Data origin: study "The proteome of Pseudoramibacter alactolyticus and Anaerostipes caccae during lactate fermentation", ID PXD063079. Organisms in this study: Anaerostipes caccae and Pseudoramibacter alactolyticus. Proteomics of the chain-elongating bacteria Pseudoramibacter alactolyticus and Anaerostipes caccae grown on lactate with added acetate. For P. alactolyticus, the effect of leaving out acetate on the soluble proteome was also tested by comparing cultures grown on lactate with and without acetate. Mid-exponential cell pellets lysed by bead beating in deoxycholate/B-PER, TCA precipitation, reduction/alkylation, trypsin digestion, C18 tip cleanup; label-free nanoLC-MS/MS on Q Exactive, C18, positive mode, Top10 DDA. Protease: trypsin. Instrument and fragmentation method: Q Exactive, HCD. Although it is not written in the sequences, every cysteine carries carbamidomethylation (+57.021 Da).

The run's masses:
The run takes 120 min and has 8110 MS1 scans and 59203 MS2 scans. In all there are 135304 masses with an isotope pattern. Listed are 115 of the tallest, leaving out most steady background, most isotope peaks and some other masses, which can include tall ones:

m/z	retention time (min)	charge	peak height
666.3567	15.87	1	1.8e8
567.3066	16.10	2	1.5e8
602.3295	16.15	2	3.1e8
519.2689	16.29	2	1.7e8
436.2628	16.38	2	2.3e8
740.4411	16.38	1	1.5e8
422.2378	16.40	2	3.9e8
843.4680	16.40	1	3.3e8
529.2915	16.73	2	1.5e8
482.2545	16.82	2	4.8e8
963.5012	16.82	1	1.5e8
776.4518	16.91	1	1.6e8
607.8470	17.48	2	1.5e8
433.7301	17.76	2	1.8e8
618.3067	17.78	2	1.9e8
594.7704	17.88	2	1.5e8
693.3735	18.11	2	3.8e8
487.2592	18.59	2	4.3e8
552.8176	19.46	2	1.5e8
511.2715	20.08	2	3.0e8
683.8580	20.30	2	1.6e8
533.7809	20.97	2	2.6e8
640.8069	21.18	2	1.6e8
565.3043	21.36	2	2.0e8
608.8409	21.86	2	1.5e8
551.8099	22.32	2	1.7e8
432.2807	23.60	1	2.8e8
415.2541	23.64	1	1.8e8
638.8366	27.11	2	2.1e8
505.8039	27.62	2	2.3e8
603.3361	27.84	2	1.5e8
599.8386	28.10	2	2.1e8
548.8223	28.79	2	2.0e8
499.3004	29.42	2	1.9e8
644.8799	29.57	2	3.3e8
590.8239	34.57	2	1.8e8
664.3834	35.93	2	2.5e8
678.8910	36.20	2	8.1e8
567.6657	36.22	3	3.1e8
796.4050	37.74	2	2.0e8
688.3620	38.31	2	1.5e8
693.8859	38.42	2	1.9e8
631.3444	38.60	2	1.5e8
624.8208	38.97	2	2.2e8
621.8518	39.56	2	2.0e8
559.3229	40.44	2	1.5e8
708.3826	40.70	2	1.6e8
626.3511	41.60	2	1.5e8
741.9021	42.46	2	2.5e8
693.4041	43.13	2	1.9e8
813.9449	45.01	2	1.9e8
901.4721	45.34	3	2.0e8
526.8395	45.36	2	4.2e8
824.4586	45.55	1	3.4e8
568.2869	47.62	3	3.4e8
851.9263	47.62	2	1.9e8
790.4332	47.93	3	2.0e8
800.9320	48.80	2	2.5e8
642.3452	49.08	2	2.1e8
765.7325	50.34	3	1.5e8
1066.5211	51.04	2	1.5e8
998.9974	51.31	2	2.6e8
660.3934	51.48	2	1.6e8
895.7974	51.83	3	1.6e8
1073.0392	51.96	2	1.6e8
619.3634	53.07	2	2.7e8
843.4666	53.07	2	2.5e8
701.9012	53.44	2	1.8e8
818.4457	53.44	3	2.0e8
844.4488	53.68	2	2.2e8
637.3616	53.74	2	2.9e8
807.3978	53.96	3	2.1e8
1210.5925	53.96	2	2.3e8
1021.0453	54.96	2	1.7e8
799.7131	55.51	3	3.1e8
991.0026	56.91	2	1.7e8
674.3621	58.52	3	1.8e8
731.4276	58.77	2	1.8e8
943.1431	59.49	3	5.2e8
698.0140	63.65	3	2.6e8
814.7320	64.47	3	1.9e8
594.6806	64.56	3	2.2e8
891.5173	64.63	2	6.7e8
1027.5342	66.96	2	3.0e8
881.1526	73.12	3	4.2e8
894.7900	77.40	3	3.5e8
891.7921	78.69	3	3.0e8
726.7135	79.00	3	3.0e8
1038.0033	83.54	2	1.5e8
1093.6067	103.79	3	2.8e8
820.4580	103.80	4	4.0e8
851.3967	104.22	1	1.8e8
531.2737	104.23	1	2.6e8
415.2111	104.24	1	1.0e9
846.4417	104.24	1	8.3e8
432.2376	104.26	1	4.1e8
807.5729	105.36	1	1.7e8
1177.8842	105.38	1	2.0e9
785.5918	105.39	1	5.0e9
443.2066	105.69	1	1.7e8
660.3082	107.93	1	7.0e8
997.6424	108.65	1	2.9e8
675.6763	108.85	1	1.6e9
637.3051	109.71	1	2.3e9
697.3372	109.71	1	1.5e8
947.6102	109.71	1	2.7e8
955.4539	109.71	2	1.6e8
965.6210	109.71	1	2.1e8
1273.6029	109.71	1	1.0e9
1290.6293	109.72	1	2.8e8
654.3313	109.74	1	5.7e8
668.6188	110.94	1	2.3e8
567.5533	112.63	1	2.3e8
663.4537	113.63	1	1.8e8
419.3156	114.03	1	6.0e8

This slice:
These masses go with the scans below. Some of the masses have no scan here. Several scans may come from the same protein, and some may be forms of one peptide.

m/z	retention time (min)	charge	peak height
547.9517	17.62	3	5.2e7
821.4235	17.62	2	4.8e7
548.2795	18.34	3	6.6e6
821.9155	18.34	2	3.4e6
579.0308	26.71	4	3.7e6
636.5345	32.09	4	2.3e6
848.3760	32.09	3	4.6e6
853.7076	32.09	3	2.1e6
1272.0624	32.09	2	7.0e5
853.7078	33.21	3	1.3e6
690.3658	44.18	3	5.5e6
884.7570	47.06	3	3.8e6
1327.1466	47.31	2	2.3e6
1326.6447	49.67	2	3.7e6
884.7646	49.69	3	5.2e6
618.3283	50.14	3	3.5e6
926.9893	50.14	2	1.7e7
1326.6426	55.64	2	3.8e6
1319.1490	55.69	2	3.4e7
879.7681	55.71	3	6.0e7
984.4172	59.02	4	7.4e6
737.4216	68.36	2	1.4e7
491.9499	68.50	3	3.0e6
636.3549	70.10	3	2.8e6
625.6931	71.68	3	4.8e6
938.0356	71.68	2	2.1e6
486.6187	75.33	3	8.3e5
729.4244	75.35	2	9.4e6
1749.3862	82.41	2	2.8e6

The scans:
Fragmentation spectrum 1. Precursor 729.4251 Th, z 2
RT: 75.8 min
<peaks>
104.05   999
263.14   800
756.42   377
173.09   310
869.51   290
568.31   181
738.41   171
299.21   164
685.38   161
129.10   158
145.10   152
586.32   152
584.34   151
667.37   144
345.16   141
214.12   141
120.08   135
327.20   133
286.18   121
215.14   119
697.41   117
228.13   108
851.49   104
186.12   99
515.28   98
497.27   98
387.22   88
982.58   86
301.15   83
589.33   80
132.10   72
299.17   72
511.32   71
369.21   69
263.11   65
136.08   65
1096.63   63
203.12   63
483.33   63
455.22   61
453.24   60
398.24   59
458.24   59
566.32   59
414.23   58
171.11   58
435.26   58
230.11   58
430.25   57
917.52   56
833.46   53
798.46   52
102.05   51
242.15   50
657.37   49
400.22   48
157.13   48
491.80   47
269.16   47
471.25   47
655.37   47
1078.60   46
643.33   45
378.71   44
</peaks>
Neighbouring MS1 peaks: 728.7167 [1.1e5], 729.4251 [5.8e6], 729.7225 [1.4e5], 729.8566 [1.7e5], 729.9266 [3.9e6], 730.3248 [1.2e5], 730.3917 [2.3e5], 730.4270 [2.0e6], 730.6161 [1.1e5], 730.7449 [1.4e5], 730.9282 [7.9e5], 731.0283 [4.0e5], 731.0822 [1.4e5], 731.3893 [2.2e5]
Sequences that fit:
#1 TALTGAAVAILGGVML, firm
Peak labels: 132.10 = y1 | 263.14 = y2 | 589.33 = y6 | 173.09 = b2 | 286.18 = b3 | 387.22 = b4 | 515.28 = b6 | 586.32 = b7 | 685.38 = b8 | 756.42 = b9 | 869.51 = b10 | 982.58 = b11 | 1096.63 = b13 | 369.21 = b4-H2O | 497.27 = b6-H2O | 568.31 = b7-H2O | 667.37 = b8-H2O | 738.41 = b9-H2O | 851.49 = b10-H2O | 145.10 = a2 | 171.11 = internal AV | 214.12 = internal GGV | 215.14 = internal LT | 228.13 = internal LGG | 230.11 = internal TGA | 242.15 = internal AAV | 301.15 = internal TGAA | 327.20 = internal LGGV | 345.16 = internal GGVM | 104.05 = imm. M

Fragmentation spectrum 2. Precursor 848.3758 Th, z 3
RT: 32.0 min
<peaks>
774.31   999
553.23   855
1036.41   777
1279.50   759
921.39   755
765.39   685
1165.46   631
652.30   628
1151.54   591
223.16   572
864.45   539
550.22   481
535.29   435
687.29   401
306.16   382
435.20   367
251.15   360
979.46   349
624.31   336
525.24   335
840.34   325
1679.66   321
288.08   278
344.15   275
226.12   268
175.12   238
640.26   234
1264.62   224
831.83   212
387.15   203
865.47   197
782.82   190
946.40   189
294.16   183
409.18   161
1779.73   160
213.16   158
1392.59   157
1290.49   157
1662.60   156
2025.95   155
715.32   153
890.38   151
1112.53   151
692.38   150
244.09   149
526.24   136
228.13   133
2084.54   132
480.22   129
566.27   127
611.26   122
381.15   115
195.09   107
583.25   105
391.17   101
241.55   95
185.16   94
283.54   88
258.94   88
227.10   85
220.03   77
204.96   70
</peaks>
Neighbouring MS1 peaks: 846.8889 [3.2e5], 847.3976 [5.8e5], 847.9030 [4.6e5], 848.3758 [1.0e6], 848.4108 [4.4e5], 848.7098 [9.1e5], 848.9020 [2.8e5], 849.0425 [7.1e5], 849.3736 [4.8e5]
Sequences that fit:
#1 TAAN[Deamidated]GHVIVDGDINEDFSHDEMR, good
Peak labels: 175.12 = y1 | 306.16 = y2 | 435.20 = y3 | 550.22 = y4 | 687.29 = y5 | 344.15 = y5²⁺ | 774.31 = y6 | 921.39 = y7 | 1036.41 = y8 | 1165.46 = y9 | 1279.50 = y10 | 640.26 = y10²⁺ | 1392.59 = y11 | 782.82 = y13²⁺ | 1679.66 = y14 | 840.34 = y14²⁺ | 946.40 = y16²⁺ | 553.23 = b6 | 652.30 = b7 | 765.39 = b8 | 864.45 = b9 | 1151.54 = b12 | 1264.62 = b13 | 1662.60 = y14-NH3 | 831.83 = y14-NH3²⁺ | 226.12 = b3-H2O | 624.31 = b13-NH3²⁺ | 525.24 = a6 | 185.16 = internal VI-CO | 195.09 = internal GH | 213.16 = internal VI | 228.13 = internal IN | 244.09 = internal NE | 288.08 = internal DGD | 294.16 = internal GHV | 409.18 = internal N[Deamidated]GHV

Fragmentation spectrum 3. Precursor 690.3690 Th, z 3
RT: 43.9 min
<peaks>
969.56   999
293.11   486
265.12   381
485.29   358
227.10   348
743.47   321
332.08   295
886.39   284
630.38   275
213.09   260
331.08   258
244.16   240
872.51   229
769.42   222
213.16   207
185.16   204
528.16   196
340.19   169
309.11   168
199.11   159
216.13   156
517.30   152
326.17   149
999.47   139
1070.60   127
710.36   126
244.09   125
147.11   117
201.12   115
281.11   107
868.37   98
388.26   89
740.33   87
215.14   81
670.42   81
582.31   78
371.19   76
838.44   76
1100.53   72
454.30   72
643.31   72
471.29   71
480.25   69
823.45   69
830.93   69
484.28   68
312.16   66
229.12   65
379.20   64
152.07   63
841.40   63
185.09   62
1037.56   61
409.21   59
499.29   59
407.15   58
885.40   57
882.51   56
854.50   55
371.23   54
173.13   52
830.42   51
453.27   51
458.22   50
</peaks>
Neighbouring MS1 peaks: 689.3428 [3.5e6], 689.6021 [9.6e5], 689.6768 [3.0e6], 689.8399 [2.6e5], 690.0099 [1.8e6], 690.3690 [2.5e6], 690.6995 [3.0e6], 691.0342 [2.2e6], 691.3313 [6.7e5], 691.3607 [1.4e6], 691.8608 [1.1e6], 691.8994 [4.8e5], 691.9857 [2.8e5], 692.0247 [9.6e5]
Sequences that fit:
#1 SKYTYN[Deamidated]QITPEIIEQLK, fair
#2 SKYTYNQ[Deamidated]ITPEIIEQLK, speculative
Peak labels for the first candidate: 147.11 = y1 | 388.26 = y3 | 517.30 = y4 | 630.38 = y5 | 743.47 = y6 | 872.51 = y7 | 969.56 = y8 | 485.29 = y8²⁺ | 1070.60 = y9 | 216.13 = b2 | 379.20 = b3 | 480.25 = b4 | 643.31 = b5 | 886.39 = b7 | 999.47 = b8 | 1100.53 = b9 | 371.23 = y3-NH3 | 499.29 = y4-H2O | 854.50 = y7-H2O | 199.11 = b2-NH3 | 740.33 = b6-H2O | 868.37 = b7-H2O | 215.14 = internal IT | 227.10 = internal PE | 244.09 = internal N[Deamidated]Q | 265.12 = internal YT | 340.19 = internal PEI | 371.19 = internal IEQ | 407.15 = internal YN[Deamidated]Q | 453.27 = internal PEII | 458.22 = internal N[Deamidated]QIT | 484.28 = internal IIEQ | 582.31 = internal PEIIE

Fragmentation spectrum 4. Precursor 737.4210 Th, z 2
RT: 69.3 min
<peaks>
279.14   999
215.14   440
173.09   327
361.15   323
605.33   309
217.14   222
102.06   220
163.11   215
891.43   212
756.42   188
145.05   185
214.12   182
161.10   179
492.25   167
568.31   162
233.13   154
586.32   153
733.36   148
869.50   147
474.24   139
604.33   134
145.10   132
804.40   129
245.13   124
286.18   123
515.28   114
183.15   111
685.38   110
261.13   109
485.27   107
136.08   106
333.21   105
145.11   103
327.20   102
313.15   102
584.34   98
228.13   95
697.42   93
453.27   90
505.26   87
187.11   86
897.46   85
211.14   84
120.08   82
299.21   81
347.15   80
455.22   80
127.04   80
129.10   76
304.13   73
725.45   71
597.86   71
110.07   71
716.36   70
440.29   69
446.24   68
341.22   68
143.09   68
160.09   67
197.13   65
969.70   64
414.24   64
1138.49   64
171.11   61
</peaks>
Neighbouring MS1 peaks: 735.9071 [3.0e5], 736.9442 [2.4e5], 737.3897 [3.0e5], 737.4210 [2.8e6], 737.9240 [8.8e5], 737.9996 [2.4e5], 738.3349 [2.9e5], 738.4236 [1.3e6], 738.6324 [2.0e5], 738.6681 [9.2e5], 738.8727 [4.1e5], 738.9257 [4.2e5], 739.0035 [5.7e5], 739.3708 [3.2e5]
Against scan 1, the neutral mass is about 15.99 Da heavier. The peaks in common include scan 1's b2, b3, b6, b7, b8, b9 and b10. Moved by the same mass: scan 1's y2 to 279.14, y6 to 605.33.
Sequences that fit:
#1 TALTGAAVAILGGVM[Oxidation]L, firm
Peak labels: 279.14 = y2 | 492.25 = y5 | 605.33 = y6 | 173.09 = b2 | 286.18 = b3 | 515.28 = b6 | 586.32 = b7 | 685.38 = b8 | 756.42 = b9 | 869.50 = b10 | 215.14 = y2-CH4SO | 261.13 = y2-H2O | 725.45 = y8-CH4SO | 568.31 = b7-H2O | 145.10 = a2 | 214.12 = internal GGV | 228.13 = internal LGG | 304.13 = internal GVM[Oxidation] | 327.20 = internal LGGV | 341.22 = internal ILGG | 361.15 = internal GGVM[Oxidation]

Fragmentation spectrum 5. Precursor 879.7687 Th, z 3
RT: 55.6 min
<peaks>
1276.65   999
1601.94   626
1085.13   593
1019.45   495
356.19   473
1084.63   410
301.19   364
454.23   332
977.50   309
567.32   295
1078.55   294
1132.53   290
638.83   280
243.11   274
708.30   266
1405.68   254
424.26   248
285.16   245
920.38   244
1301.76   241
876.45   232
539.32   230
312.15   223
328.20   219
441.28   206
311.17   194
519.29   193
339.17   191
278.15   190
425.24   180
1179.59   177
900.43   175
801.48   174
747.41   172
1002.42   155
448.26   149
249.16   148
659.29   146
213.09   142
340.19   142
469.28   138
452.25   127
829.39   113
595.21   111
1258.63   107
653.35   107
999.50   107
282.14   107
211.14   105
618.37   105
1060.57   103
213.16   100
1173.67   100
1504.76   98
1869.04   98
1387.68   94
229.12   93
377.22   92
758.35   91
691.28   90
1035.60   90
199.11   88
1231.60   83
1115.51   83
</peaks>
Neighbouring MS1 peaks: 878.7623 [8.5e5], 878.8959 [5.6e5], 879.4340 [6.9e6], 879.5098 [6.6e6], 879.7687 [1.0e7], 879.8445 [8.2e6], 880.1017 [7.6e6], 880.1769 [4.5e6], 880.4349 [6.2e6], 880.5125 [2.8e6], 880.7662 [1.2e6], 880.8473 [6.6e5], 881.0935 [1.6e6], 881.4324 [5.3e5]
Sequences that fit:
#1 IYGENMPDVLVEPTTTEEVAAVMK at M+1, firm
Peak labels: 278.15 = y2 | 377.22 = y3 | 448.26 = y4 | 519.29 = y5 | 618.37 = y6 | 747.41 = y7 | 876.45 = y8 | 977.50 = y9 | 1078.55 = y10 | 1179.59 = y11 | 1276.65 = y12 | 638.83 = y12²⁺ | 1405.68 = y13 | 1504.76 = y14 | 708.30 = b6 | 920.38 = b8 | 1019.45 = b9 | 1132.53 = b10 | 1231.60 = b11 | 1258.63 = y12-H2O | 1387.68 = y13-H2O | 691.28 = b6-NH3 | 1002.42 = b9-NH3 | 1115.51 = b10-NH3 | 249.16 = a2 | 199.11 = internal PT | 213.09 = internal PD | 213.16 = internal VL | 229.12 = internal VE | 312.15 = internal PDV | 425.24 = internal PDVL | 653.35 = internal PDVLVE | 659.29 = internal PTTTEE

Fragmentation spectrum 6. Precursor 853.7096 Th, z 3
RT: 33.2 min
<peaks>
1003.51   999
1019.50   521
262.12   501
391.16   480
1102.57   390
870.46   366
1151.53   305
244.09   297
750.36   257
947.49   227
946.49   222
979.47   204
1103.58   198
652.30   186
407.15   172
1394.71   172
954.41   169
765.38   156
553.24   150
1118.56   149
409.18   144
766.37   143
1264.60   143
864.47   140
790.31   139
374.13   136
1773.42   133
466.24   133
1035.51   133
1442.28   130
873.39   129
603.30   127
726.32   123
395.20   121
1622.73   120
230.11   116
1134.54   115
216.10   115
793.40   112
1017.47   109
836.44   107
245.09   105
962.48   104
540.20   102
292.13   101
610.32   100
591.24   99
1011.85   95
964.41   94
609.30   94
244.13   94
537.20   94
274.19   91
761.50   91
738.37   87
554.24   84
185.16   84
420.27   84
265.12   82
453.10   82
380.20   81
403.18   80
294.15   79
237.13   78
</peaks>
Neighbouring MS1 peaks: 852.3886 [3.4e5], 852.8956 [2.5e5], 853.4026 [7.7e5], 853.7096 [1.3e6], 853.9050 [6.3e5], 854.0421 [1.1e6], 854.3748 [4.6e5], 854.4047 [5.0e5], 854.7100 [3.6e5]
Relative to scan 2, this peptide measures about 16.00 Da heavier. The peaks in common include that scan's b6, b7, b8, b9, b12 and b13. Moved by the same mass, divided by the ion's charge: scan 2's y6 to 790.31, y16²⁺ to 954.41.
Sequences that fit:
#1 TAAN[Deamidated]GHVIVDGDINEDFSHDEM[Oxidation]R, good
#2 TAAN[Deamidated]GHVIVDGDINEDFSH[Oxidation]DEMR, speculative
Peak labels for the first candidate: 790.31 = y6 | 591.24 = y9²⁺ | 954.41 = y16²⁺ | 244.13 = b3 | 553.24 = b6 | 652.30 = b7 | 765.38 = b8 | 864.47 = b9 | 979.47 = b10 | 1151.53 = b12 | 1264.60 = b13 | 1622.73 = b16 | 726.32 = y6-CH4SO | 873.39 = y7-CH4SO

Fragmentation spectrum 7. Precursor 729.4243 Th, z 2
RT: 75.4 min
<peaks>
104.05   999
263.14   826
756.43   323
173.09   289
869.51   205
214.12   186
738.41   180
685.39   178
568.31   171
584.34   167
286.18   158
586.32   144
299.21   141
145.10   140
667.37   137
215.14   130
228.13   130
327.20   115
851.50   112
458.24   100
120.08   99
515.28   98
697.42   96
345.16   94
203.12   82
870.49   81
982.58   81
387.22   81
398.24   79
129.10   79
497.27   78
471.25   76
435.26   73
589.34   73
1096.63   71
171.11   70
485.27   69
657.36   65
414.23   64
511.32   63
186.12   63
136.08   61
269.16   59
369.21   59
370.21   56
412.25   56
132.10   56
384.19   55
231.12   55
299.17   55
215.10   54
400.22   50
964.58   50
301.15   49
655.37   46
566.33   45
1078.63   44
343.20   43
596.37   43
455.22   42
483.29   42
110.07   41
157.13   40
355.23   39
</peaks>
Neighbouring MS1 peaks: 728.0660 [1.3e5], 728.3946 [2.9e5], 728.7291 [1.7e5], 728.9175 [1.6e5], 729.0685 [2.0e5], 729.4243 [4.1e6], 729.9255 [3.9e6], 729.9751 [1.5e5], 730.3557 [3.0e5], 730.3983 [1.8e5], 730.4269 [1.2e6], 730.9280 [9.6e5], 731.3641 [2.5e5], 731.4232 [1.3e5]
Same precursor as scan 1 and at about the same time. The peaks in common include that scan's b7, b8, b9, b10, b13, y1, y2 and y6.
Sequences that fit:
#1 TALTGAAVAILGGVML, firm
Peak labels: 132.10 = y1 | 263.14 = y2 | 589.34 = y6 | 173.09 = b2 | 286.18 = b3 | 387.22 = b4 | 515.28 = b6 | 586.32 = b7 | 685.39 = b8 | 756.43 = b9 | 869.51 = b10 | 1096.63 = b13 | 369.21 = b4-H2O | 497.27 = b6-H2O | 568.31 = b7-H2O | 667.37 = b8-H2O | 738.41 = b9-H2O | 851.50 = b10-H2O | 964.58 = b11-H2O | 1078.63 = b13-H2O | 145.10 = a2 | 171.11 = internal AV | 203.12 = internal VM-CO | 214.12 = internal GGV | 215.14 = internal LT | 228.13 = internal LGG | 231.12 = internal VM | 299.17 = internal GAAV | 301.15 = internal TGAA | 327.20 = internal LGGV | 343.20 = internal ALTG | 345.16 = internal GGVM | 355.23 = internal AVAI | 104.05 = imm. M

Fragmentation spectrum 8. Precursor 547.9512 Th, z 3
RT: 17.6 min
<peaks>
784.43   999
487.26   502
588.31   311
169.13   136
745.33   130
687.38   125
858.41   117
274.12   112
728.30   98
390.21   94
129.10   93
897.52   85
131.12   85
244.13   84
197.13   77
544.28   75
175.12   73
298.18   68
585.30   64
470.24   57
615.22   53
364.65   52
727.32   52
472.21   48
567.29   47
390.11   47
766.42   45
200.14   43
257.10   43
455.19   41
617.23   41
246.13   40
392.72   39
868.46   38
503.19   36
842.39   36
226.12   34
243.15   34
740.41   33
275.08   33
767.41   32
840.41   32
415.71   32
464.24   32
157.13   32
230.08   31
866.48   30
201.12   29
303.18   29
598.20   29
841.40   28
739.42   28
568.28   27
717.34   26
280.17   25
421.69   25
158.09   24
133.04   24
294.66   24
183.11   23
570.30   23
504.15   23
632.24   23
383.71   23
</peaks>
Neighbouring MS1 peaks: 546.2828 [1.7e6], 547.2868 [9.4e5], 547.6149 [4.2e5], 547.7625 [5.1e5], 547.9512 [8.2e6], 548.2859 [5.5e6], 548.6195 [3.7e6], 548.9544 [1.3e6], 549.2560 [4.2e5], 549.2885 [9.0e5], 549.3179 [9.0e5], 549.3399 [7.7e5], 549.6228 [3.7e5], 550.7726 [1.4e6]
Sequences that fit:
#1 ICNDNKIPVTPSGAR, firm
Peak labels: 175.12 = y1 | 303.18 = y3 | 390.21 = y4 | 487.26 = y5 | 244.13 = y5²⁺ | 588.31 = y6 | 294.66 = y6²⁺ | 687.38 = y7 | 784.43 = y8 | 392.72 = y8²⁺ | 897.52 = y9 | 274.12 = b2 | 503.19 = b4 | 617.23 = b5 | 745.33 = b6 | 858.41 = b7 | 158.09 = y1-NH3 | 470.24 = y5-NH3 | 570.30 = y6-H2O | 766.42 = y8-H2O | 383.71 = y8-H2O²⁺ | 727.32 = b6-H2O | 728.30 = b6-NH3 | 364.65 = b6-NH3²⁺ | 840.41 = b7-H2O | 246.13 = a2 | 717.34 = a6 | 169.13 = internal PV-CO | 183.11 = internal VT-H2O | 197.13 = internal PV | 201.12 = internal VT | 230.08 = internal ND | 243.15 = internal NK | 275.08 = internal CN | 280.17 = internal PVT-H2O | 298.18 = internal PVT | 390.11 = internal CND | 472.21 = internal NDNK | 504.15 = internal CNDN | 133.04 = imm. C(cam)

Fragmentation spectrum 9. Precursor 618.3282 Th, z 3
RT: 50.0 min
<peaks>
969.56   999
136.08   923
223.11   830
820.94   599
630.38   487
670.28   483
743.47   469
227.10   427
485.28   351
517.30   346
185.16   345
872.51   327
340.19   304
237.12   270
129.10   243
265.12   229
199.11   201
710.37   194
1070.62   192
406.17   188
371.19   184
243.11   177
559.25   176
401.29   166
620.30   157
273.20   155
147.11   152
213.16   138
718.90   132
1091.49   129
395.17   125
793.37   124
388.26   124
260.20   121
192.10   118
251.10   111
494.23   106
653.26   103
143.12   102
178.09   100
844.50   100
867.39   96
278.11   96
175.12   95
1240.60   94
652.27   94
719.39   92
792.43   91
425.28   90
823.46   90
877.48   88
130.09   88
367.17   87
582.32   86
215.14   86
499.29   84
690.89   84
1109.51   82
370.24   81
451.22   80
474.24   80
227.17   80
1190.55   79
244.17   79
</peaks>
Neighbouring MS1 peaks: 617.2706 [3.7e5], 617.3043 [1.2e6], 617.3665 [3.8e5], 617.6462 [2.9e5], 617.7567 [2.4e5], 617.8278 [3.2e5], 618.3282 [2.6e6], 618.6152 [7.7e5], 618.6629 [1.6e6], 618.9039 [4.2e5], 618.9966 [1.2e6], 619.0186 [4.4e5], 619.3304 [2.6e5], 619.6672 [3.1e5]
Sequences that fit:
#1 YTYNQITPEIIEQLK, firm
Peak labels: 147.11 = y1 | 260.20 = y2 | 388.26 = y3 | 517.30 = y4 | 630.38 = y5 | 743.47 = y6 | 872.51 = y7 | 969.56 = y8 | 485.28 = y8²⁺ | 1070.62 = y9 | 265.12 = b2 | 670.28 = b5 | 129.10 = y1-H2O | 130.09 = y1-NH3 | 370.24 = y3-H2O | 499.29 = y4-H2O | 652.27 = b5-H2O | 653.26 = b5-NH3 | 867.39 = b7-NH3 | 237.12 = a2 | 199.11 = internal TP | 215.14 = internal IT | 227.10 = internal PE | 227.17 = internal II | 243.11 = internal NQ | 278.11 = internal YN | 340.19 = internal PEI | 371.19 = internal IEQ | 406.17 = internal YNQ | 582.32 = internal PEIIE | 710.37 = internal PEIIEQ | 136.08 = imm. Y

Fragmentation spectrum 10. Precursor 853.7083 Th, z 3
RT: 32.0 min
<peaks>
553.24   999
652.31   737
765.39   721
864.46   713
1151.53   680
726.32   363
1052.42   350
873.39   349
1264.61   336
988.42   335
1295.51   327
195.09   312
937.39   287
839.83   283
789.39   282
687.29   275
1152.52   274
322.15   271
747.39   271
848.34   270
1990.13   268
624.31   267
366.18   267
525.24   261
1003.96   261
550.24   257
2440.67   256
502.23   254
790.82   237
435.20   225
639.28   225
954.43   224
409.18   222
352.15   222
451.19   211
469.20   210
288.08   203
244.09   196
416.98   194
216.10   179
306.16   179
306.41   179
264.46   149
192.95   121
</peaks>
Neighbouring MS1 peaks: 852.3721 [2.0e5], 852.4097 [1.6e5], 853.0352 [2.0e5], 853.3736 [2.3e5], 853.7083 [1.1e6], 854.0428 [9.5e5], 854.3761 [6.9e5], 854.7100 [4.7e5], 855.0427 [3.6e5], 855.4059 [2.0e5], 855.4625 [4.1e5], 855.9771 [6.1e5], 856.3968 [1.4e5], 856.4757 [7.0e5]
Same precursor as scan 6. A modification may sit on another residue here, which would move the fragments between the two sites. Recurring here: that scan's b6, b7, b8, b9, b12 and b13.
Sequences that fit:
#1 TAAN[Deamidated]GHVIVDGDINEDFSH[Oxidation]DEMR, good
#2 TAAN[Deamidated]GHVIVDGDINEDFSHDEM[Oxidation]R, speculative
Peak labels for the first candidate: 306.16 = y2 | 435.20 = y3 | 550.24 = y4 | 352.15 = y5²⁺ | 937.39 = y7 | 469.20 = y7²⁺ | 1052.42 = y8 | 1295.51 = y10 | 790.82 = y13²⁺ | 848.34 = y14²⁺ | 1003.96 = y17²⁺ | 553.24 = b6 | 652.31 = b7 | 765.39 = b8 | 864.46 = b9 | 1151.53 = b12 | 1264.61 = b13 | 839.83 = y14-NH3²⁺ | 747.39 = b8-H2O | 624.31 = b13-NH3²⁺ | 525.24 = a6 | 195.09 = internal GH | 409.18 = internal N[Deamidated]GHV

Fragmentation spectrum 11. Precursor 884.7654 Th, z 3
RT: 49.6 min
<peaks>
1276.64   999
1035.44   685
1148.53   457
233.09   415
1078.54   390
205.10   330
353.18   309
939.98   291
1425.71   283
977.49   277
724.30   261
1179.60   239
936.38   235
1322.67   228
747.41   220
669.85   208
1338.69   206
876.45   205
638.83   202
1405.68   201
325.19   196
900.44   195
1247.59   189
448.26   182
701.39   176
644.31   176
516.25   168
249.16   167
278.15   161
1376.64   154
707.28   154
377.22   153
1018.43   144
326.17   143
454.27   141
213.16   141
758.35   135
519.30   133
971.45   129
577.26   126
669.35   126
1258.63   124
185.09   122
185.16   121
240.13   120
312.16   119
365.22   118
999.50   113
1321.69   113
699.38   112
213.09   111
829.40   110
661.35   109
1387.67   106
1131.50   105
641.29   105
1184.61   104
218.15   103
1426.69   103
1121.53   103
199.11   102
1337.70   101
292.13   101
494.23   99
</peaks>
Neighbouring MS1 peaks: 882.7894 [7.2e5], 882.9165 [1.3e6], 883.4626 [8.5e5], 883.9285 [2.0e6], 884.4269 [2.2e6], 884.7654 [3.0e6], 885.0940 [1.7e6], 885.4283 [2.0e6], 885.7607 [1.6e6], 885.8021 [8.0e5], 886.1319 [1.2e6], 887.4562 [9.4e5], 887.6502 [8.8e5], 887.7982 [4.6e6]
Sequences that fit:
#1 IYGENM[Oxidation]PDVLVEPTTTEEVAAVMK, firm
Peak labels: 278.15 = y2 | 377.22 = y3 | 448.26 = y4 | 519.30 = y5 | 747.41 = y7 | 876.45 = y8 | 977.49 = y9 | 1078.54 = y10 | 1179.60 = y11 | 1276.64 = y12 | 638.83 = y12²⁺ | 1405.68 = y13 | 577.26 = b5 | 724.30 = b6 | 936.38 = b8 | 1035.44 = b9 | 1148.53 = b10 | 1247.59 = b11 | 1376.64 = b12 | 1258.63 = y12-H2O | 1387.67 = y13-H2O | 707.28 = b6-NH3 | 971.45 = b9-CH4SO | 1018.43 = b9-NH3 | 1131.50 = b10-NH3 | 249.16 = a2 | 185.09 = internal PD-CO | 185.16 = internal VL-CO | 199.11 = internal PT | 213.09 = internal PD | 213.16 = internal VL | 312.16 = internal PDV

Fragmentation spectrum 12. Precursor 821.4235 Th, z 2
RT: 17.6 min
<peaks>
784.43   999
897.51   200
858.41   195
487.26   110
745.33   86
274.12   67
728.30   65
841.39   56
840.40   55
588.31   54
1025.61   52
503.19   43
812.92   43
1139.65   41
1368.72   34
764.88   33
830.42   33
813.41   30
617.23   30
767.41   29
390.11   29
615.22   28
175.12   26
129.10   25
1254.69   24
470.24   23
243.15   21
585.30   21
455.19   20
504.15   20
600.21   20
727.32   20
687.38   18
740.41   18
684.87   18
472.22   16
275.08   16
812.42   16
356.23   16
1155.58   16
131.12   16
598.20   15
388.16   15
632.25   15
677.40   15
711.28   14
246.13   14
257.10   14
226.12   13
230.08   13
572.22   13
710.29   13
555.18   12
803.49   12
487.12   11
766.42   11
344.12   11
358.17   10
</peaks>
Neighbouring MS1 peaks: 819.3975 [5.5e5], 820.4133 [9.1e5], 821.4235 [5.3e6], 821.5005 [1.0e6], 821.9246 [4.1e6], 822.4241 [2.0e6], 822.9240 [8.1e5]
Same neutral mass as scan 8, in a different charge state and at about the same time. Recurring here: scan 8's b6, b7, y1, y5, y6, y7, y8 and y9.
Sequences that fit:
#1 ICNDNKIPVTPSGAR, firm
Peak labels: 175.12 = y1 | 487.26 = y5 | 588.31 = y6 | 687.38 = y7 | 784.43 = y8 | 897.51 = y9 | 1025.61 = y10 | 1139.65 = y11 | 1254.69 = y12 | 1368.72 = y13 | 684.87 = y13²⁺ | 764.88 = y14²⁺ | 274.12 = b2 | 388.16 = b3 | 503.19 = b4 | 617.23 = b5 | 745.33 = b6 | 858.41 = b7 | 1155.58 = b10 | 470.24 = y5-NH3 | 766.42 = y8-H2O | 767.41 = y8-NH3 | 600.21 = b5-NH3 | 727.32 = b6-H2O | 728.30 = b6-NH3 | 840.40 = b7-H2O | 841.39 = b7-NH3 | 246.13 = a2 | 830.42 = a7 | 812.42 = precursor-H2O²⁺ | 812.92 = precursor-NH3²⁺ | 230.08 = internal ND | 243.15 = internal NK | 275.08 = internal CN | 344.12 = internal NDN | 356.23 = internal NKI | 358.17 = internal DNK | 390.11 = internal CND | 472.22 = internal NDNK

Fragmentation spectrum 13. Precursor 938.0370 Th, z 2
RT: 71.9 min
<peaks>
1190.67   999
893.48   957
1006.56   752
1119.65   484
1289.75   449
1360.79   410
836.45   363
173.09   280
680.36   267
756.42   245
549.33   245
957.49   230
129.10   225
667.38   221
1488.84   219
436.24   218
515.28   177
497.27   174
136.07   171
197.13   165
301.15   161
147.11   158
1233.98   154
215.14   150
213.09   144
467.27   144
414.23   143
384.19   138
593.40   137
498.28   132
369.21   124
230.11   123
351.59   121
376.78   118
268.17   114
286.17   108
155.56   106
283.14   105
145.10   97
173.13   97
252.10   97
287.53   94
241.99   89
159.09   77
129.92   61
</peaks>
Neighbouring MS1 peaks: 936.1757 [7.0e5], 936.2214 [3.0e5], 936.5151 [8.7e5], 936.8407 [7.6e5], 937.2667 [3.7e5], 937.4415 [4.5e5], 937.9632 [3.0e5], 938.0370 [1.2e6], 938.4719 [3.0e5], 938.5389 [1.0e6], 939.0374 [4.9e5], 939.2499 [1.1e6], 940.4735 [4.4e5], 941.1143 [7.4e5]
Relative to scan 1, the neutral mass is about 417.22 Da heavier. The peaks in common include scan 1's b2, b3, b6 and b9. Moved by the same mass: that scan's y1 to 549.33 (y5 here), y2 to 680.36 (y6 here), y6 to 1006.56 (y10 here).
Sequences that fit:
#1 TALTGAAVAILGGVMLSTTK, firm
Peak labels: 147.11 = y1 | 436.24 = y4 | 549.33 = y5 | 680.36 = y6 | 836.45 = y8 | 893.48 = y9 | 1006.56 = y10 | 1119.65 = y11 | 1190.67 = y12 | 1289.75 = y13 | 1360.79 = y14 | 1488.84 = y16 | 173.09 = b2 | 286.17 = b3 | 515.28 = b6 | 756.42 = b9 | 129.10 = y1-H2O | 268.17 = b3-H2O | 369.21 = b4-H2O | 497.27 = b6-H2O | 667.38 = b8-H2O | 145.10 = a2 | 197.13 = internal LT-H2O | 215.14 = internal LT | 230.11 = internal TGA | 301.15 = internal TGAA

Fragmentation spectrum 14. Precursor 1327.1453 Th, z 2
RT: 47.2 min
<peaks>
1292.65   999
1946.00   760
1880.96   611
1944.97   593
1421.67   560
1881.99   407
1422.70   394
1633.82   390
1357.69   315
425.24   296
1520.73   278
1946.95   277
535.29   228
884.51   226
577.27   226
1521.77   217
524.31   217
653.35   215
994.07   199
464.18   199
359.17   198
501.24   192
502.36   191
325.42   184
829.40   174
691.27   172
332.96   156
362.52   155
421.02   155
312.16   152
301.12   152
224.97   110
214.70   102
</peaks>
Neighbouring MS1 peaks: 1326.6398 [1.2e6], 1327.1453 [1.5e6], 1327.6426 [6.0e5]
Sequences that fit:
#1 IYGENMPDVLVEPTTTEEVAAVM[Oxidation]K at M+1, good
Peak labels: 535.29 = y5 | 1292.65 = y12 | 1421.67 = y13 | 1520.73 = y14 | 1633.82 = y15 | 1944.97 = y18 | 1880.96 = y18-CH4SO | 691.27 = b6-NH3 | 653.35 = internal PDVLVE

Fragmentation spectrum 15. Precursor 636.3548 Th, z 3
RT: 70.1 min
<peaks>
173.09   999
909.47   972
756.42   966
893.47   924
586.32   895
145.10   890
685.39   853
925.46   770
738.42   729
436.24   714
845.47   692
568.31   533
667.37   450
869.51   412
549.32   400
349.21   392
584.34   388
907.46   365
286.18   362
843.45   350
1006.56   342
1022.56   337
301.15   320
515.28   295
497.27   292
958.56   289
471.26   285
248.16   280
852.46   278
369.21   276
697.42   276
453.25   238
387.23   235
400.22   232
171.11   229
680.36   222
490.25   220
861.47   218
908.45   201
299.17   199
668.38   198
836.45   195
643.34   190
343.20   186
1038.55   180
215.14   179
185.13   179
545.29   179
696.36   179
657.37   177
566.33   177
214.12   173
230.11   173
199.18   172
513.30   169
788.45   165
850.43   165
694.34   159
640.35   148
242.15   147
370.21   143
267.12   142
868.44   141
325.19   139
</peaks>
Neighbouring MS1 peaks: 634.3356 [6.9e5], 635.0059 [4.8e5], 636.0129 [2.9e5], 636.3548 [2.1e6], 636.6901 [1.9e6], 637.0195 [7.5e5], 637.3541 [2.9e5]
Compared with scan 13, this peptide measures about 31.98 Da heavier. Recurring here: that scan's b2, b3, b6, b9, y4 and y5. Shifted by that mass: that scan's y8 to 868.44, y9 to 925.46, y10 to 1038.55.
Sequences that fit:
#1 TALTGAAVAILGGVM[Dioxidation]LSTTK, tentative
Peak labels: 248.16 = y2 | 349.21 = y3 | 436.24 = y4 | 549.32 = y5 | 868.44 = y8 | 925.46 = y9 | 1038.55 = y10 | 173.09 = b2 | 286.18 = b3 | 387.23 = b4 | 515.28 = b6 | 586.32 = b7 | 685.39 = b8 | 756.42 = b9 | 869.51 = b10 | 694.34 = y6-H2O | 850.43 = y8-H2O | 907.46 = y9-H2O | 369.21 = b4-H2O | 497.27 = b6-H2O | 568.31 = b7-H2O | 667.37 = b8-H2O | 738.42 = b9-H2O | 145.10 = a2 | 171.11 = internal AV | 185.13 = internal AL | 214.12 = internal GGV | 215.14 = internal LT | 230.11 = internal TGA | 242.15 = internal AAV | 299.17 = internal GAAV | 301.15 = internal TGAA | 343.20 = internal ALTG

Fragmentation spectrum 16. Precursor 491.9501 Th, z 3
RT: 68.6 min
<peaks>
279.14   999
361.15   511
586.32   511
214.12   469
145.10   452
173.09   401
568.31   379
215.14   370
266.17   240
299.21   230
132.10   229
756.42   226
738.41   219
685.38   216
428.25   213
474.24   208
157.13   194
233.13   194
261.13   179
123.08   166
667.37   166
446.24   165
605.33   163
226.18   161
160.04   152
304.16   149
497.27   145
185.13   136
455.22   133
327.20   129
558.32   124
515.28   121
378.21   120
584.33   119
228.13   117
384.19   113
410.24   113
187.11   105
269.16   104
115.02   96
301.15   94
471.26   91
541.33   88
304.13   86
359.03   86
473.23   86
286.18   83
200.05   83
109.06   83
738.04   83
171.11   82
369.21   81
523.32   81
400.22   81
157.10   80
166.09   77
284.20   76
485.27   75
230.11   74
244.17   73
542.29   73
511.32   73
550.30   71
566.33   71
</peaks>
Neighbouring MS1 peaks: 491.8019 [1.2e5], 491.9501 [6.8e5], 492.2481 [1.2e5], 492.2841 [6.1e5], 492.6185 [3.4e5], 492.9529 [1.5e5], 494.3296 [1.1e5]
Same neutral mass as scan 4, in a different charge state. Shared peaks include scan 4's b2, b3, b6, b7, b8, b9, y2 and y6.
Sequences that fit:
#1 TALTGAAVAILGGVM[Oxidation]L, firm
Peak labels: 132.10 = y1 | 279.14 = y2 | 378.21 = y3 | 605.33 = y6 | 173.09 = b2 | 286.18 = b3 | 515.28 = b6 | 586.32 = b7 | 685.38 = b8 | 756.42 = b9 | 215.14 = y2-CH4SO | 261.13 = y2-H2O | 428.25 = y5-CH4SO | 369.21 = b4-H2O | 497.27 = b6-H2O | 568.31 = b7-H2O | 667.37 = b8-H2O | 738.41 = b9-H2O | 145.10 = a2 | 558.32 = a7 | 157.10 = internal GV | 157.13 = internal AL-CO | 171.11 = internal AV | 185.13 = internal AL | 214.12 = internal GGV | 228.13 = internal LGG | 230.11 = internal TGA | 284.20 = internal VAI | 301.15 = internal TGAA | 304.13 = internal GVM[Oxidation] | 327.20 = internal LGGV | 361.15 = internal GGVM[Oxidation]

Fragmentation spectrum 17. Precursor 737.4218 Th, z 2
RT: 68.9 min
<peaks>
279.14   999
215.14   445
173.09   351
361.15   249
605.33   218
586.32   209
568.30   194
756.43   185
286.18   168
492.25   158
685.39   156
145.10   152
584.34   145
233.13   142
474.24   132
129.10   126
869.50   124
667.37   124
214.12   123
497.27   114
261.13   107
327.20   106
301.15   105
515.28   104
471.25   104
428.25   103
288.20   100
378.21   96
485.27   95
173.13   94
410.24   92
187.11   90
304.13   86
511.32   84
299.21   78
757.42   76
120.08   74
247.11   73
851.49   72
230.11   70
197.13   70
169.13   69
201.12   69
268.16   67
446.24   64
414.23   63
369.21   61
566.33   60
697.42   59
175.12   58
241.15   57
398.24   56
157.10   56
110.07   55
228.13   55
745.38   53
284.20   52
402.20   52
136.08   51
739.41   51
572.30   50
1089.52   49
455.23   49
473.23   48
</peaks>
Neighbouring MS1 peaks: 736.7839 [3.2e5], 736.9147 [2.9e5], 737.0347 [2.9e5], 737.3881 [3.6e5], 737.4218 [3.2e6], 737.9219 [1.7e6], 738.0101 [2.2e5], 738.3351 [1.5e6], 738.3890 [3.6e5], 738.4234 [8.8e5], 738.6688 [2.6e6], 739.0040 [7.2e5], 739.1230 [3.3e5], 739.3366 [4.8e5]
The same neutral mass as scan 16, at another charge and at about the same time. Recurring here: scan 16's b3, b6, b7, b8, b9, y2, y3 and y6.
Sequences that fit:
#1 TALTGAAVAILGGVM[Oxidation]L, firm
Peak labels: 279.14 = y2 | 378.21 = y3 | 492.25 = y5 | 605.33 = y6 | 173.09 = b2 | 286.18 = b3 | 515.28 = b6 | 586.32 = b7 | 685.39 = b8 | 756.43 = b9 | 869.50 = b10 | 215.14 = y2-CH4SO | 261.13 = y2-H2O | 428.25 = y5-CH4SO | 268.16 = b3-H2O | 369.21 = b4-H2O | 497.27 = b6-H2O | 568.30 = b7-H2O | 667.37 = b8-H2O | 851.49 = b10-H2O | 145.10 = a2 | 129.10 = internal GV-CO | 157.10 = internal GV | 214.12 = internal GGV | 228.13 = internal LGG | 230.11 = internal TGA | 247.11 = internal VM[Oxidation] | 284.20 = internal VAI | 301.15 = internal TGAA | 304.13 = internal GVM[Oxidation] | 327.20 = internal LGGV | 361.15 = internal GGVM[Oxidation]

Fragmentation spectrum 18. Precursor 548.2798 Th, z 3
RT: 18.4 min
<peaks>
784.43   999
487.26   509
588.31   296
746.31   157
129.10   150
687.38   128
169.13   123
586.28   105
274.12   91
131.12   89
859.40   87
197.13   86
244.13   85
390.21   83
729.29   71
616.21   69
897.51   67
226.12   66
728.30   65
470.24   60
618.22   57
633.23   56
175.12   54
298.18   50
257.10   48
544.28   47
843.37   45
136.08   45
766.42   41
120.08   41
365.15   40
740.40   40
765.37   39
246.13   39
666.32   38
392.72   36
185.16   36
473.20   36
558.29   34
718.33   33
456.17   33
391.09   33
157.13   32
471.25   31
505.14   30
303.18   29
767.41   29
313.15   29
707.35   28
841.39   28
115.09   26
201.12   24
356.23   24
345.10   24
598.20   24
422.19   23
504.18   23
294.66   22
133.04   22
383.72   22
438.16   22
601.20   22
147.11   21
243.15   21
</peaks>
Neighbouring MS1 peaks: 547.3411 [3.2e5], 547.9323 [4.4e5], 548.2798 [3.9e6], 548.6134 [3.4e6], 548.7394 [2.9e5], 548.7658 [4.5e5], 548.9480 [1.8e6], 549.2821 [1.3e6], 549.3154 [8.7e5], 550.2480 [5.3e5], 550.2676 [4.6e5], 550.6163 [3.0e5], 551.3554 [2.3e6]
Against scan 12, this peptide measures about 0.99 Da heavier. Recurring here: scan 12's b2, y1, y5, y6, y7, y8 and y9. Shifted by that mass, divided by the ion's charge: that scan's b4 to 504.18, b5 to 618.22, b6 to 746.31, b7 to 859.40, y14²⁺ to 765.37.
Sequences that fit:
#1 ICN[Deamidated]DNKIPVTPSGAR, fair
#2 ICNDN[Deamidated]KIPVTPSGAR, speculative
Peak labels for the first candidate: 175.12 = y1 | 303.18 = y3 | 390.21 = y4 | 487.26 = y5 | 244.13 = y5²⁺ | 588.31 = y6 | 294.66 = y6²⁺ | 687.38 = y7 | 784.43 = y8 | 392.72 = y8²⁺ | 897.51 = y9 | 765.37 = y14²⁺ | 274.12 = b2 | 504.18 = b4 | 618.22 = b5 | 746.31 = b6 | 859.40 = b7 | 470.24 = y5-NH3 | 766.42 = y8-H2O | 383.72 = y8-H2O²⁺ | 728.30 = b6-H2O | 729.29 = b6-NH3 | 365.15 = b6-NH3²⁺ | 841.39 = b7-H2O | 246.13 = a2 | 169.13 = internal PV-CO | 197.13 = internal PV | 201.12 = internal VT | 243.15 = internal NK | 298.18 = internal PVT | 313.15 = internal PSGA | 345.10 = internal N[Deamidated]DN | 356.23 = internal NKI | 391.09 = internal CN[Deamidated]D | 473.20 = internal N[Deamidated]DNK | 505.14 = internal CN[Deamidated]DN | 133.04 = imm. C(cam)

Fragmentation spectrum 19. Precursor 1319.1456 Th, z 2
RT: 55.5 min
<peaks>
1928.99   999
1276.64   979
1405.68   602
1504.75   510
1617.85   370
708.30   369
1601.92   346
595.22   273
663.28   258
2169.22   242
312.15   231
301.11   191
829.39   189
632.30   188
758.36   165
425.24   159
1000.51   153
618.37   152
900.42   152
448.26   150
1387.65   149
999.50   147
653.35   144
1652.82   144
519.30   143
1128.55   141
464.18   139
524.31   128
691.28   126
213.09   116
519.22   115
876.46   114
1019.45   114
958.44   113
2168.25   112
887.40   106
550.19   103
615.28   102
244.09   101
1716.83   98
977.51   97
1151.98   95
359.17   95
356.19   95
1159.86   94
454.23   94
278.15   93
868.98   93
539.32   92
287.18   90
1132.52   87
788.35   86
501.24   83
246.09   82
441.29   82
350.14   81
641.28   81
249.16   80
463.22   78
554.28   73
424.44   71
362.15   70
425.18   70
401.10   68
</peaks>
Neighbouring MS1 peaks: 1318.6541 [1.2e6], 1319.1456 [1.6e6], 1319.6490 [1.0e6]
Sequences that fit:
#1 IYGENMPDVLVEPTTTEEVAAVMK at M+1, firm
Peak labels: 278.15 = y2 | 448.26 = y4 | 519.30 = y5 | 618.37 = y6 | 876.46 = y8 | 977.51 = y9 | 1276.64 = y12 | 1405.68 = y13 | 1504.75 = y14 | 1617.85 = y15 | 1928.99 = y18 | 463.22 = b4 | 708.30 = b6 | 1019.45 = b9 | 1132.52 = b10 | 1387.65 = y13-H2O | 691.28 = b6-NH3 | 249.16 = a2 | 213.09 = internal PD | 244.09 = internal EN | 246.09 = internal NM | 301.11 = internal GEN | 312.15 = internal PDV | 350.14 = internal YGE | 425.24 = internal PDVL | 464.18 = internal YGEN | 524.31 = internal PDVLV | 653.35 = internal PDVLVE

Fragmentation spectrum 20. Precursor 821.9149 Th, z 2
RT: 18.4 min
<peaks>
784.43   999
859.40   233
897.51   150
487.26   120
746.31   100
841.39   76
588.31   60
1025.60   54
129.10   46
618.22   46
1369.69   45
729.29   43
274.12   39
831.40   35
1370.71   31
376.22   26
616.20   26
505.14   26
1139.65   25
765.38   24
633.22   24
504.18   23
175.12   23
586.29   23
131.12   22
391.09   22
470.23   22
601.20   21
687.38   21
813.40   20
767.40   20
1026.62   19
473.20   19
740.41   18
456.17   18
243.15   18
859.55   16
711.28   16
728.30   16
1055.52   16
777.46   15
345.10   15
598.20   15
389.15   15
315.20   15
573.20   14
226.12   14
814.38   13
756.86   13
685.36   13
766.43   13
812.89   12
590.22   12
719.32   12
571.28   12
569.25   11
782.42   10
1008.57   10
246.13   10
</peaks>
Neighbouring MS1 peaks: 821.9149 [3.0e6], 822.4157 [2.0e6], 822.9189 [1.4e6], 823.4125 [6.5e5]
Relative to scan 12, this peptide measures about 0.98 Da heavier. The peaks in common include that scan's y1, y5, y6, y7, y8, y9, y10 and y11. Moved by the same mass: scan 12's b3 to 389.15, b4 to 504.18, b5 to 618.22, b6 to 746.31, b7 to 859.40.
Sequences that fit:
#1 ICN[Deamidated]DNKIPVTPSGAR, firm
Peak labels: 175.12 = y1 | 487.26 = y5 | 588.31 = y6 | 687.38 = y7 | 784.43 = y8 | 897.51 = y9 | 1025.60 = y10 | 1139.65 = y11 | 1369.69 = y13 | 685.36 = y13²⁺ | 765.38 = y14²⁺ | 274.12 = b2 | 389.15 = b3 | 504.18 = b4 | 618.22 = b5 | 746.31 = b6 | 859.40 = b7 | 1055.52 = b9 | 470.23 = y5-NH3 | 571.28 = y6-NH3 | 766.43 = y8-H2O | 767.40 = y8-NH3 | 756.86 = y14-NH3²⁺ | 601.20 = b5-NH3 | 728.30 = b6-H2O | 729.29 = b6-NH3 | 841.39 = b7-H2O | 246.13 = a2 | 590.22 = a5 | 831.40 = a7 | 813.40 = precursor-NH3²⁺ | 243.15 = internal NK | 345.10 = internal N[Deamidated]DN | 391.09 = internal CN[Deamidated]D | 473.20 = internal N[Deamidated]DNK | 505.14 = internal CN[Deamidated]DN

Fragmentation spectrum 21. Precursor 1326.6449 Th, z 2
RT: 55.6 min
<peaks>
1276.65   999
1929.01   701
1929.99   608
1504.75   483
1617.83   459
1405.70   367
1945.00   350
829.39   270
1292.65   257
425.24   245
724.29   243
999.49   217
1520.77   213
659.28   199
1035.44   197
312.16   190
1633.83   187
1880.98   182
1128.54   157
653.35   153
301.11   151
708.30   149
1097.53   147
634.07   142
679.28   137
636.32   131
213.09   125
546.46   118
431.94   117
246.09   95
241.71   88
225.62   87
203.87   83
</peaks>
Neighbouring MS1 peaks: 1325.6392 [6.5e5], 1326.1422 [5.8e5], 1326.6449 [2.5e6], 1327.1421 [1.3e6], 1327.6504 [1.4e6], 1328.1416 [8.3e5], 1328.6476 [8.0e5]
The same neutral mass as scan 11, in a different charge state, but 6 min later. Shared peaks include that scan's b6, b9, y12 and y13.
Sequences that fit:
#1 IYGENM[Oxidation]PDVLVEPTTTEEVAAVMK, tentative
Peak labels: 1276.65 = y12 | 1405.70 = y13 | 1504.75 = y14 | 1617.83 = y15 | 1929.01 = y18 | 724.29 = b6 | 1035.44 = b9 | 213.09 = internal PD | 301.11 = internal GEN | 312.16 = internal PDV | 425.24 = internal PDVL | 653.35 = internal PDVLVE | 659.28 = internal PTTTEE

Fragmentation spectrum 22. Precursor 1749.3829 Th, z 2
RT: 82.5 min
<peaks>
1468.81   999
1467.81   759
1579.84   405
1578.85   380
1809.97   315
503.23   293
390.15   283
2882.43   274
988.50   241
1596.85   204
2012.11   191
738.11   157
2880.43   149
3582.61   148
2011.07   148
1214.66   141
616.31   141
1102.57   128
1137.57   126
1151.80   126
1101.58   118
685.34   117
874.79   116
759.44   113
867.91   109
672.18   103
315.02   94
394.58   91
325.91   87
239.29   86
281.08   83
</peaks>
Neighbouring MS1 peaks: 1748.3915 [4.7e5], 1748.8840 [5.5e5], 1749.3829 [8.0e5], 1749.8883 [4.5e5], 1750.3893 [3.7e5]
Sequences that fit:
#1 M[Oxidation]NQIISYDLDNYTVTIQPGVLLNDLAEDALK at M+2, good
Peak labels: 759.44 = y7 | 988.50 = y9 | 1101.58 = y10 | 1214.66 = y11 | 1467.81 = y14 | 1809.97 = y17 | 2880.43 = y26 | 390.15 = b3 | 503.23 = b4 | 616.31 = b5 | 1578.85 = y15-NH3 | 685.34 = b6-H2O | 1468.81 = y14 iso1 | 1579.84 = y15-NH3 iso1

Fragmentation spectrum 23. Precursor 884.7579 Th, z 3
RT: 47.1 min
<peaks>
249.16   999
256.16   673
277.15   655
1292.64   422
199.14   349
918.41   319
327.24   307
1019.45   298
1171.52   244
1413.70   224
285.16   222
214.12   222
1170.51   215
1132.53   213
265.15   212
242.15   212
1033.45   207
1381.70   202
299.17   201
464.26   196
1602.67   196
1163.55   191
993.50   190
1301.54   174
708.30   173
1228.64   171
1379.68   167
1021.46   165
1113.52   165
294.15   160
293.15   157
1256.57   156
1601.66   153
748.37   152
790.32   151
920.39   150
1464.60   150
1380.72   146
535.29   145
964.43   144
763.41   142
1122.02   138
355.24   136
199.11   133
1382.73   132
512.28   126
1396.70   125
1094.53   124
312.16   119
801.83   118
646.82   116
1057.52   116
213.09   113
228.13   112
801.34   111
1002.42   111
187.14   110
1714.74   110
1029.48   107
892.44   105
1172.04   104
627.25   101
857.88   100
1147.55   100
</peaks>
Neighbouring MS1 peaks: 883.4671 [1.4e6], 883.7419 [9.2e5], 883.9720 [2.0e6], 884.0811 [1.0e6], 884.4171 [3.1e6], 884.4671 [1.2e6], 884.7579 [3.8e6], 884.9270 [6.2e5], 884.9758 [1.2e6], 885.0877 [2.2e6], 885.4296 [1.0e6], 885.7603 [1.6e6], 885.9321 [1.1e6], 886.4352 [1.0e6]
Sequences that fit:
#1 IYGENMPDVLVEPTTTEEVAAVM[Oxidation]K, good
Peak labels: 294.15 = y2 | 464.26 = y4 | 535.29 = y5 | 763.41 = y7 | 892.44 = y8 | 993.50 = y9 | 1094.53 = y10 | 1292.64 = y12 | 646.82 = y12²⁺ | 277.15 = b2 | 708.30 = b6 | 920.39 = b8 | 1019.45 = b9 | 1132.53 = b10 | 1228.64 = y12-CH4SO | 1002.42 = b9-NH3 | 249.16 = a2 | 242.15 = internal VAA | 312.16 = internal PDV

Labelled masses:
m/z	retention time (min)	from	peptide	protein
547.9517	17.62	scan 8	ICNDNKIPVTPSGAR	Putative glycolate oxidase, subunit GlcD (E6MHP5)
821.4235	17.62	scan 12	ICNDNKIPVTPSGAR	Putative glycolate oxidase, subunit GlcD (E6MHP5)
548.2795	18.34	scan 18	ICN[Deamidated]DNKIPVTPSGAR (site uncertain)	Putative glycolate oxidase, subunit GlcD (E6MHP5)
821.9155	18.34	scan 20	ICN[Deamidated]DNKIPVTPSGAR	Putative glycolate oxidase, subunit GlcD (E6MHP5)
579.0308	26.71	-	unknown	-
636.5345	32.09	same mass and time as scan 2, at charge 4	TAAN[Deamidated]GHVIVDGDINEDFSHDEMR	Putative glycolate oxidase, subunit GlcD (E6MHP5)
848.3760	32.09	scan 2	TAAN[Deamidated]GHVIVDGDINEDFSHDEMR	Putative glycolate oxidase, subunit GlcD (E6MHP5)
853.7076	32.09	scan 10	TAAN[Deamidated]GHVIVDGDINEDFSH[Oxidation]DEMR (site uncertain)	Putative glycolate oxidase, subunit GlcD (E6MHP5)
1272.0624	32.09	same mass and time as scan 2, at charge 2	TAAN[Deamidated]GHVIVDGDINEDFSHDEMR	Putative glycolate oxidase, subunit GlcD (E6MHP5)
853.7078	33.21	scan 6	TAAN[Deamidated]GHVIVDGDINEDFSHDEM[Oxidation]R (site uncertain)	Putative glycolate oxidase, subunit GlcD (E6MHP5)
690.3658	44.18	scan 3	SKYTYN[Deamidated]QITPEIIEQLK (site uncertain)	Putative glycolate oxidase, subunit GlcD (E6MHP5)
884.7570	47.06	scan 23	IYGENMPDVLVEPTTTEEVAAVM[Oxidation]K	Putative glycolate oxidase, subunit GlcD (E6MHP5)
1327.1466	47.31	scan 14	IYGENMPDVLVEPTTTEEVAAVM[Oxidation]K at M+1	Putative glycolate oxidase, subunit GlcD (E6MHP5)
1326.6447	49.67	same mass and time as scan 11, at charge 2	IYGENM[Oxidation]PDVLVEPTTTEEVAAVMK	Putative glycolate oxidase, subunit GlcD (E6MHP5)
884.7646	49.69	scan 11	IYGENM[Oxidation]PDVLVEPTTTEEVAAVMK	Putative glycolate oxidase, subunit GlcD (E6MHP5)
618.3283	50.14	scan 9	YTYNQITPEIIEQLK	Putative glycolate oxidase, subunit GlcD (E6MHP5)
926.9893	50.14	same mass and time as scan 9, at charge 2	YTYNQITPEIIEQLK	Putative glycolate oxidase, subunit GlcD (E6MHP5)
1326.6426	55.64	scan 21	IYGENM[Oxidation]PDVLVEPTTTEEVAAVMK (uncertain)	Putative glycolate oxidase, subunit GlcD (E6MHP5), if the peptide is right
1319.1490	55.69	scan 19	IYGENMPDVLVEPTTTEEVAAVMK at M+1	Putative glycolate oxidase, subunit GlcD (E6MHP5)
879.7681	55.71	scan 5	IYGENMPDVLVEPTTTEEVAAVMK at M+1	Putative glycolate oxidase, subunit GlcD (E6MHP5)
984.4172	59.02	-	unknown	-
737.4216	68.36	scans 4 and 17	TALTGAAVAILGGVM[Oxidation]L	Putative glycolate oxidase, subunit GlcD (E6MHP5)
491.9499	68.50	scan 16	TALTGAAVAILGGVM[Oxidation]L	Putative glycolate oxidase, subunit GlcD (E6MHP5)
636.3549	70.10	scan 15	TALTGAAVAILGGVM[Dioxidation]LSTTK (uncertain)	Putative glycolate oxidase, subunit GlcD (E6MHP5), if the peptide is right
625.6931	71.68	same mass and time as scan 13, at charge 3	TALTGAAVAILGGVMLSTTK	Putative glycolate oxidase, subunit GlcD (E6MHP5)
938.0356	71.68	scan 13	TALTGAAVAILGGVMLSTTK	Putative glycolate oxidase, subunit GlcD (E6MHP5)
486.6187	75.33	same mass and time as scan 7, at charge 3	TALTGAAVAILGGVML	Putative glycolate oxidase, subunit GlcD (E6MHP5)
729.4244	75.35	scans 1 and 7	TALTGAAVAILGGVML	Putative glycolate oxidase, subunit GlcD (E6MHP5)
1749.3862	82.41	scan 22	M[Oxidation]NQIISYDLDNYTVTIQPGVLLNDLAEDALK at M+2	Putative glycolate oxidase, subunit GlcD (E6MHP5)

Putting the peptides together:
- Scans 1, 2, 3, 4, 5, 6, 7, 8, 9, 10, 11, 12, 13, 14, 16, 17, 18, 19, 20, 22 and 23: 8 peptides of Putative glycolate oxidase, subunit GlcD (HMP0721_1530, E6MHP5). These scans cover residues 2-131 of its 478 residues. Scans 15 and 21 may belong here too.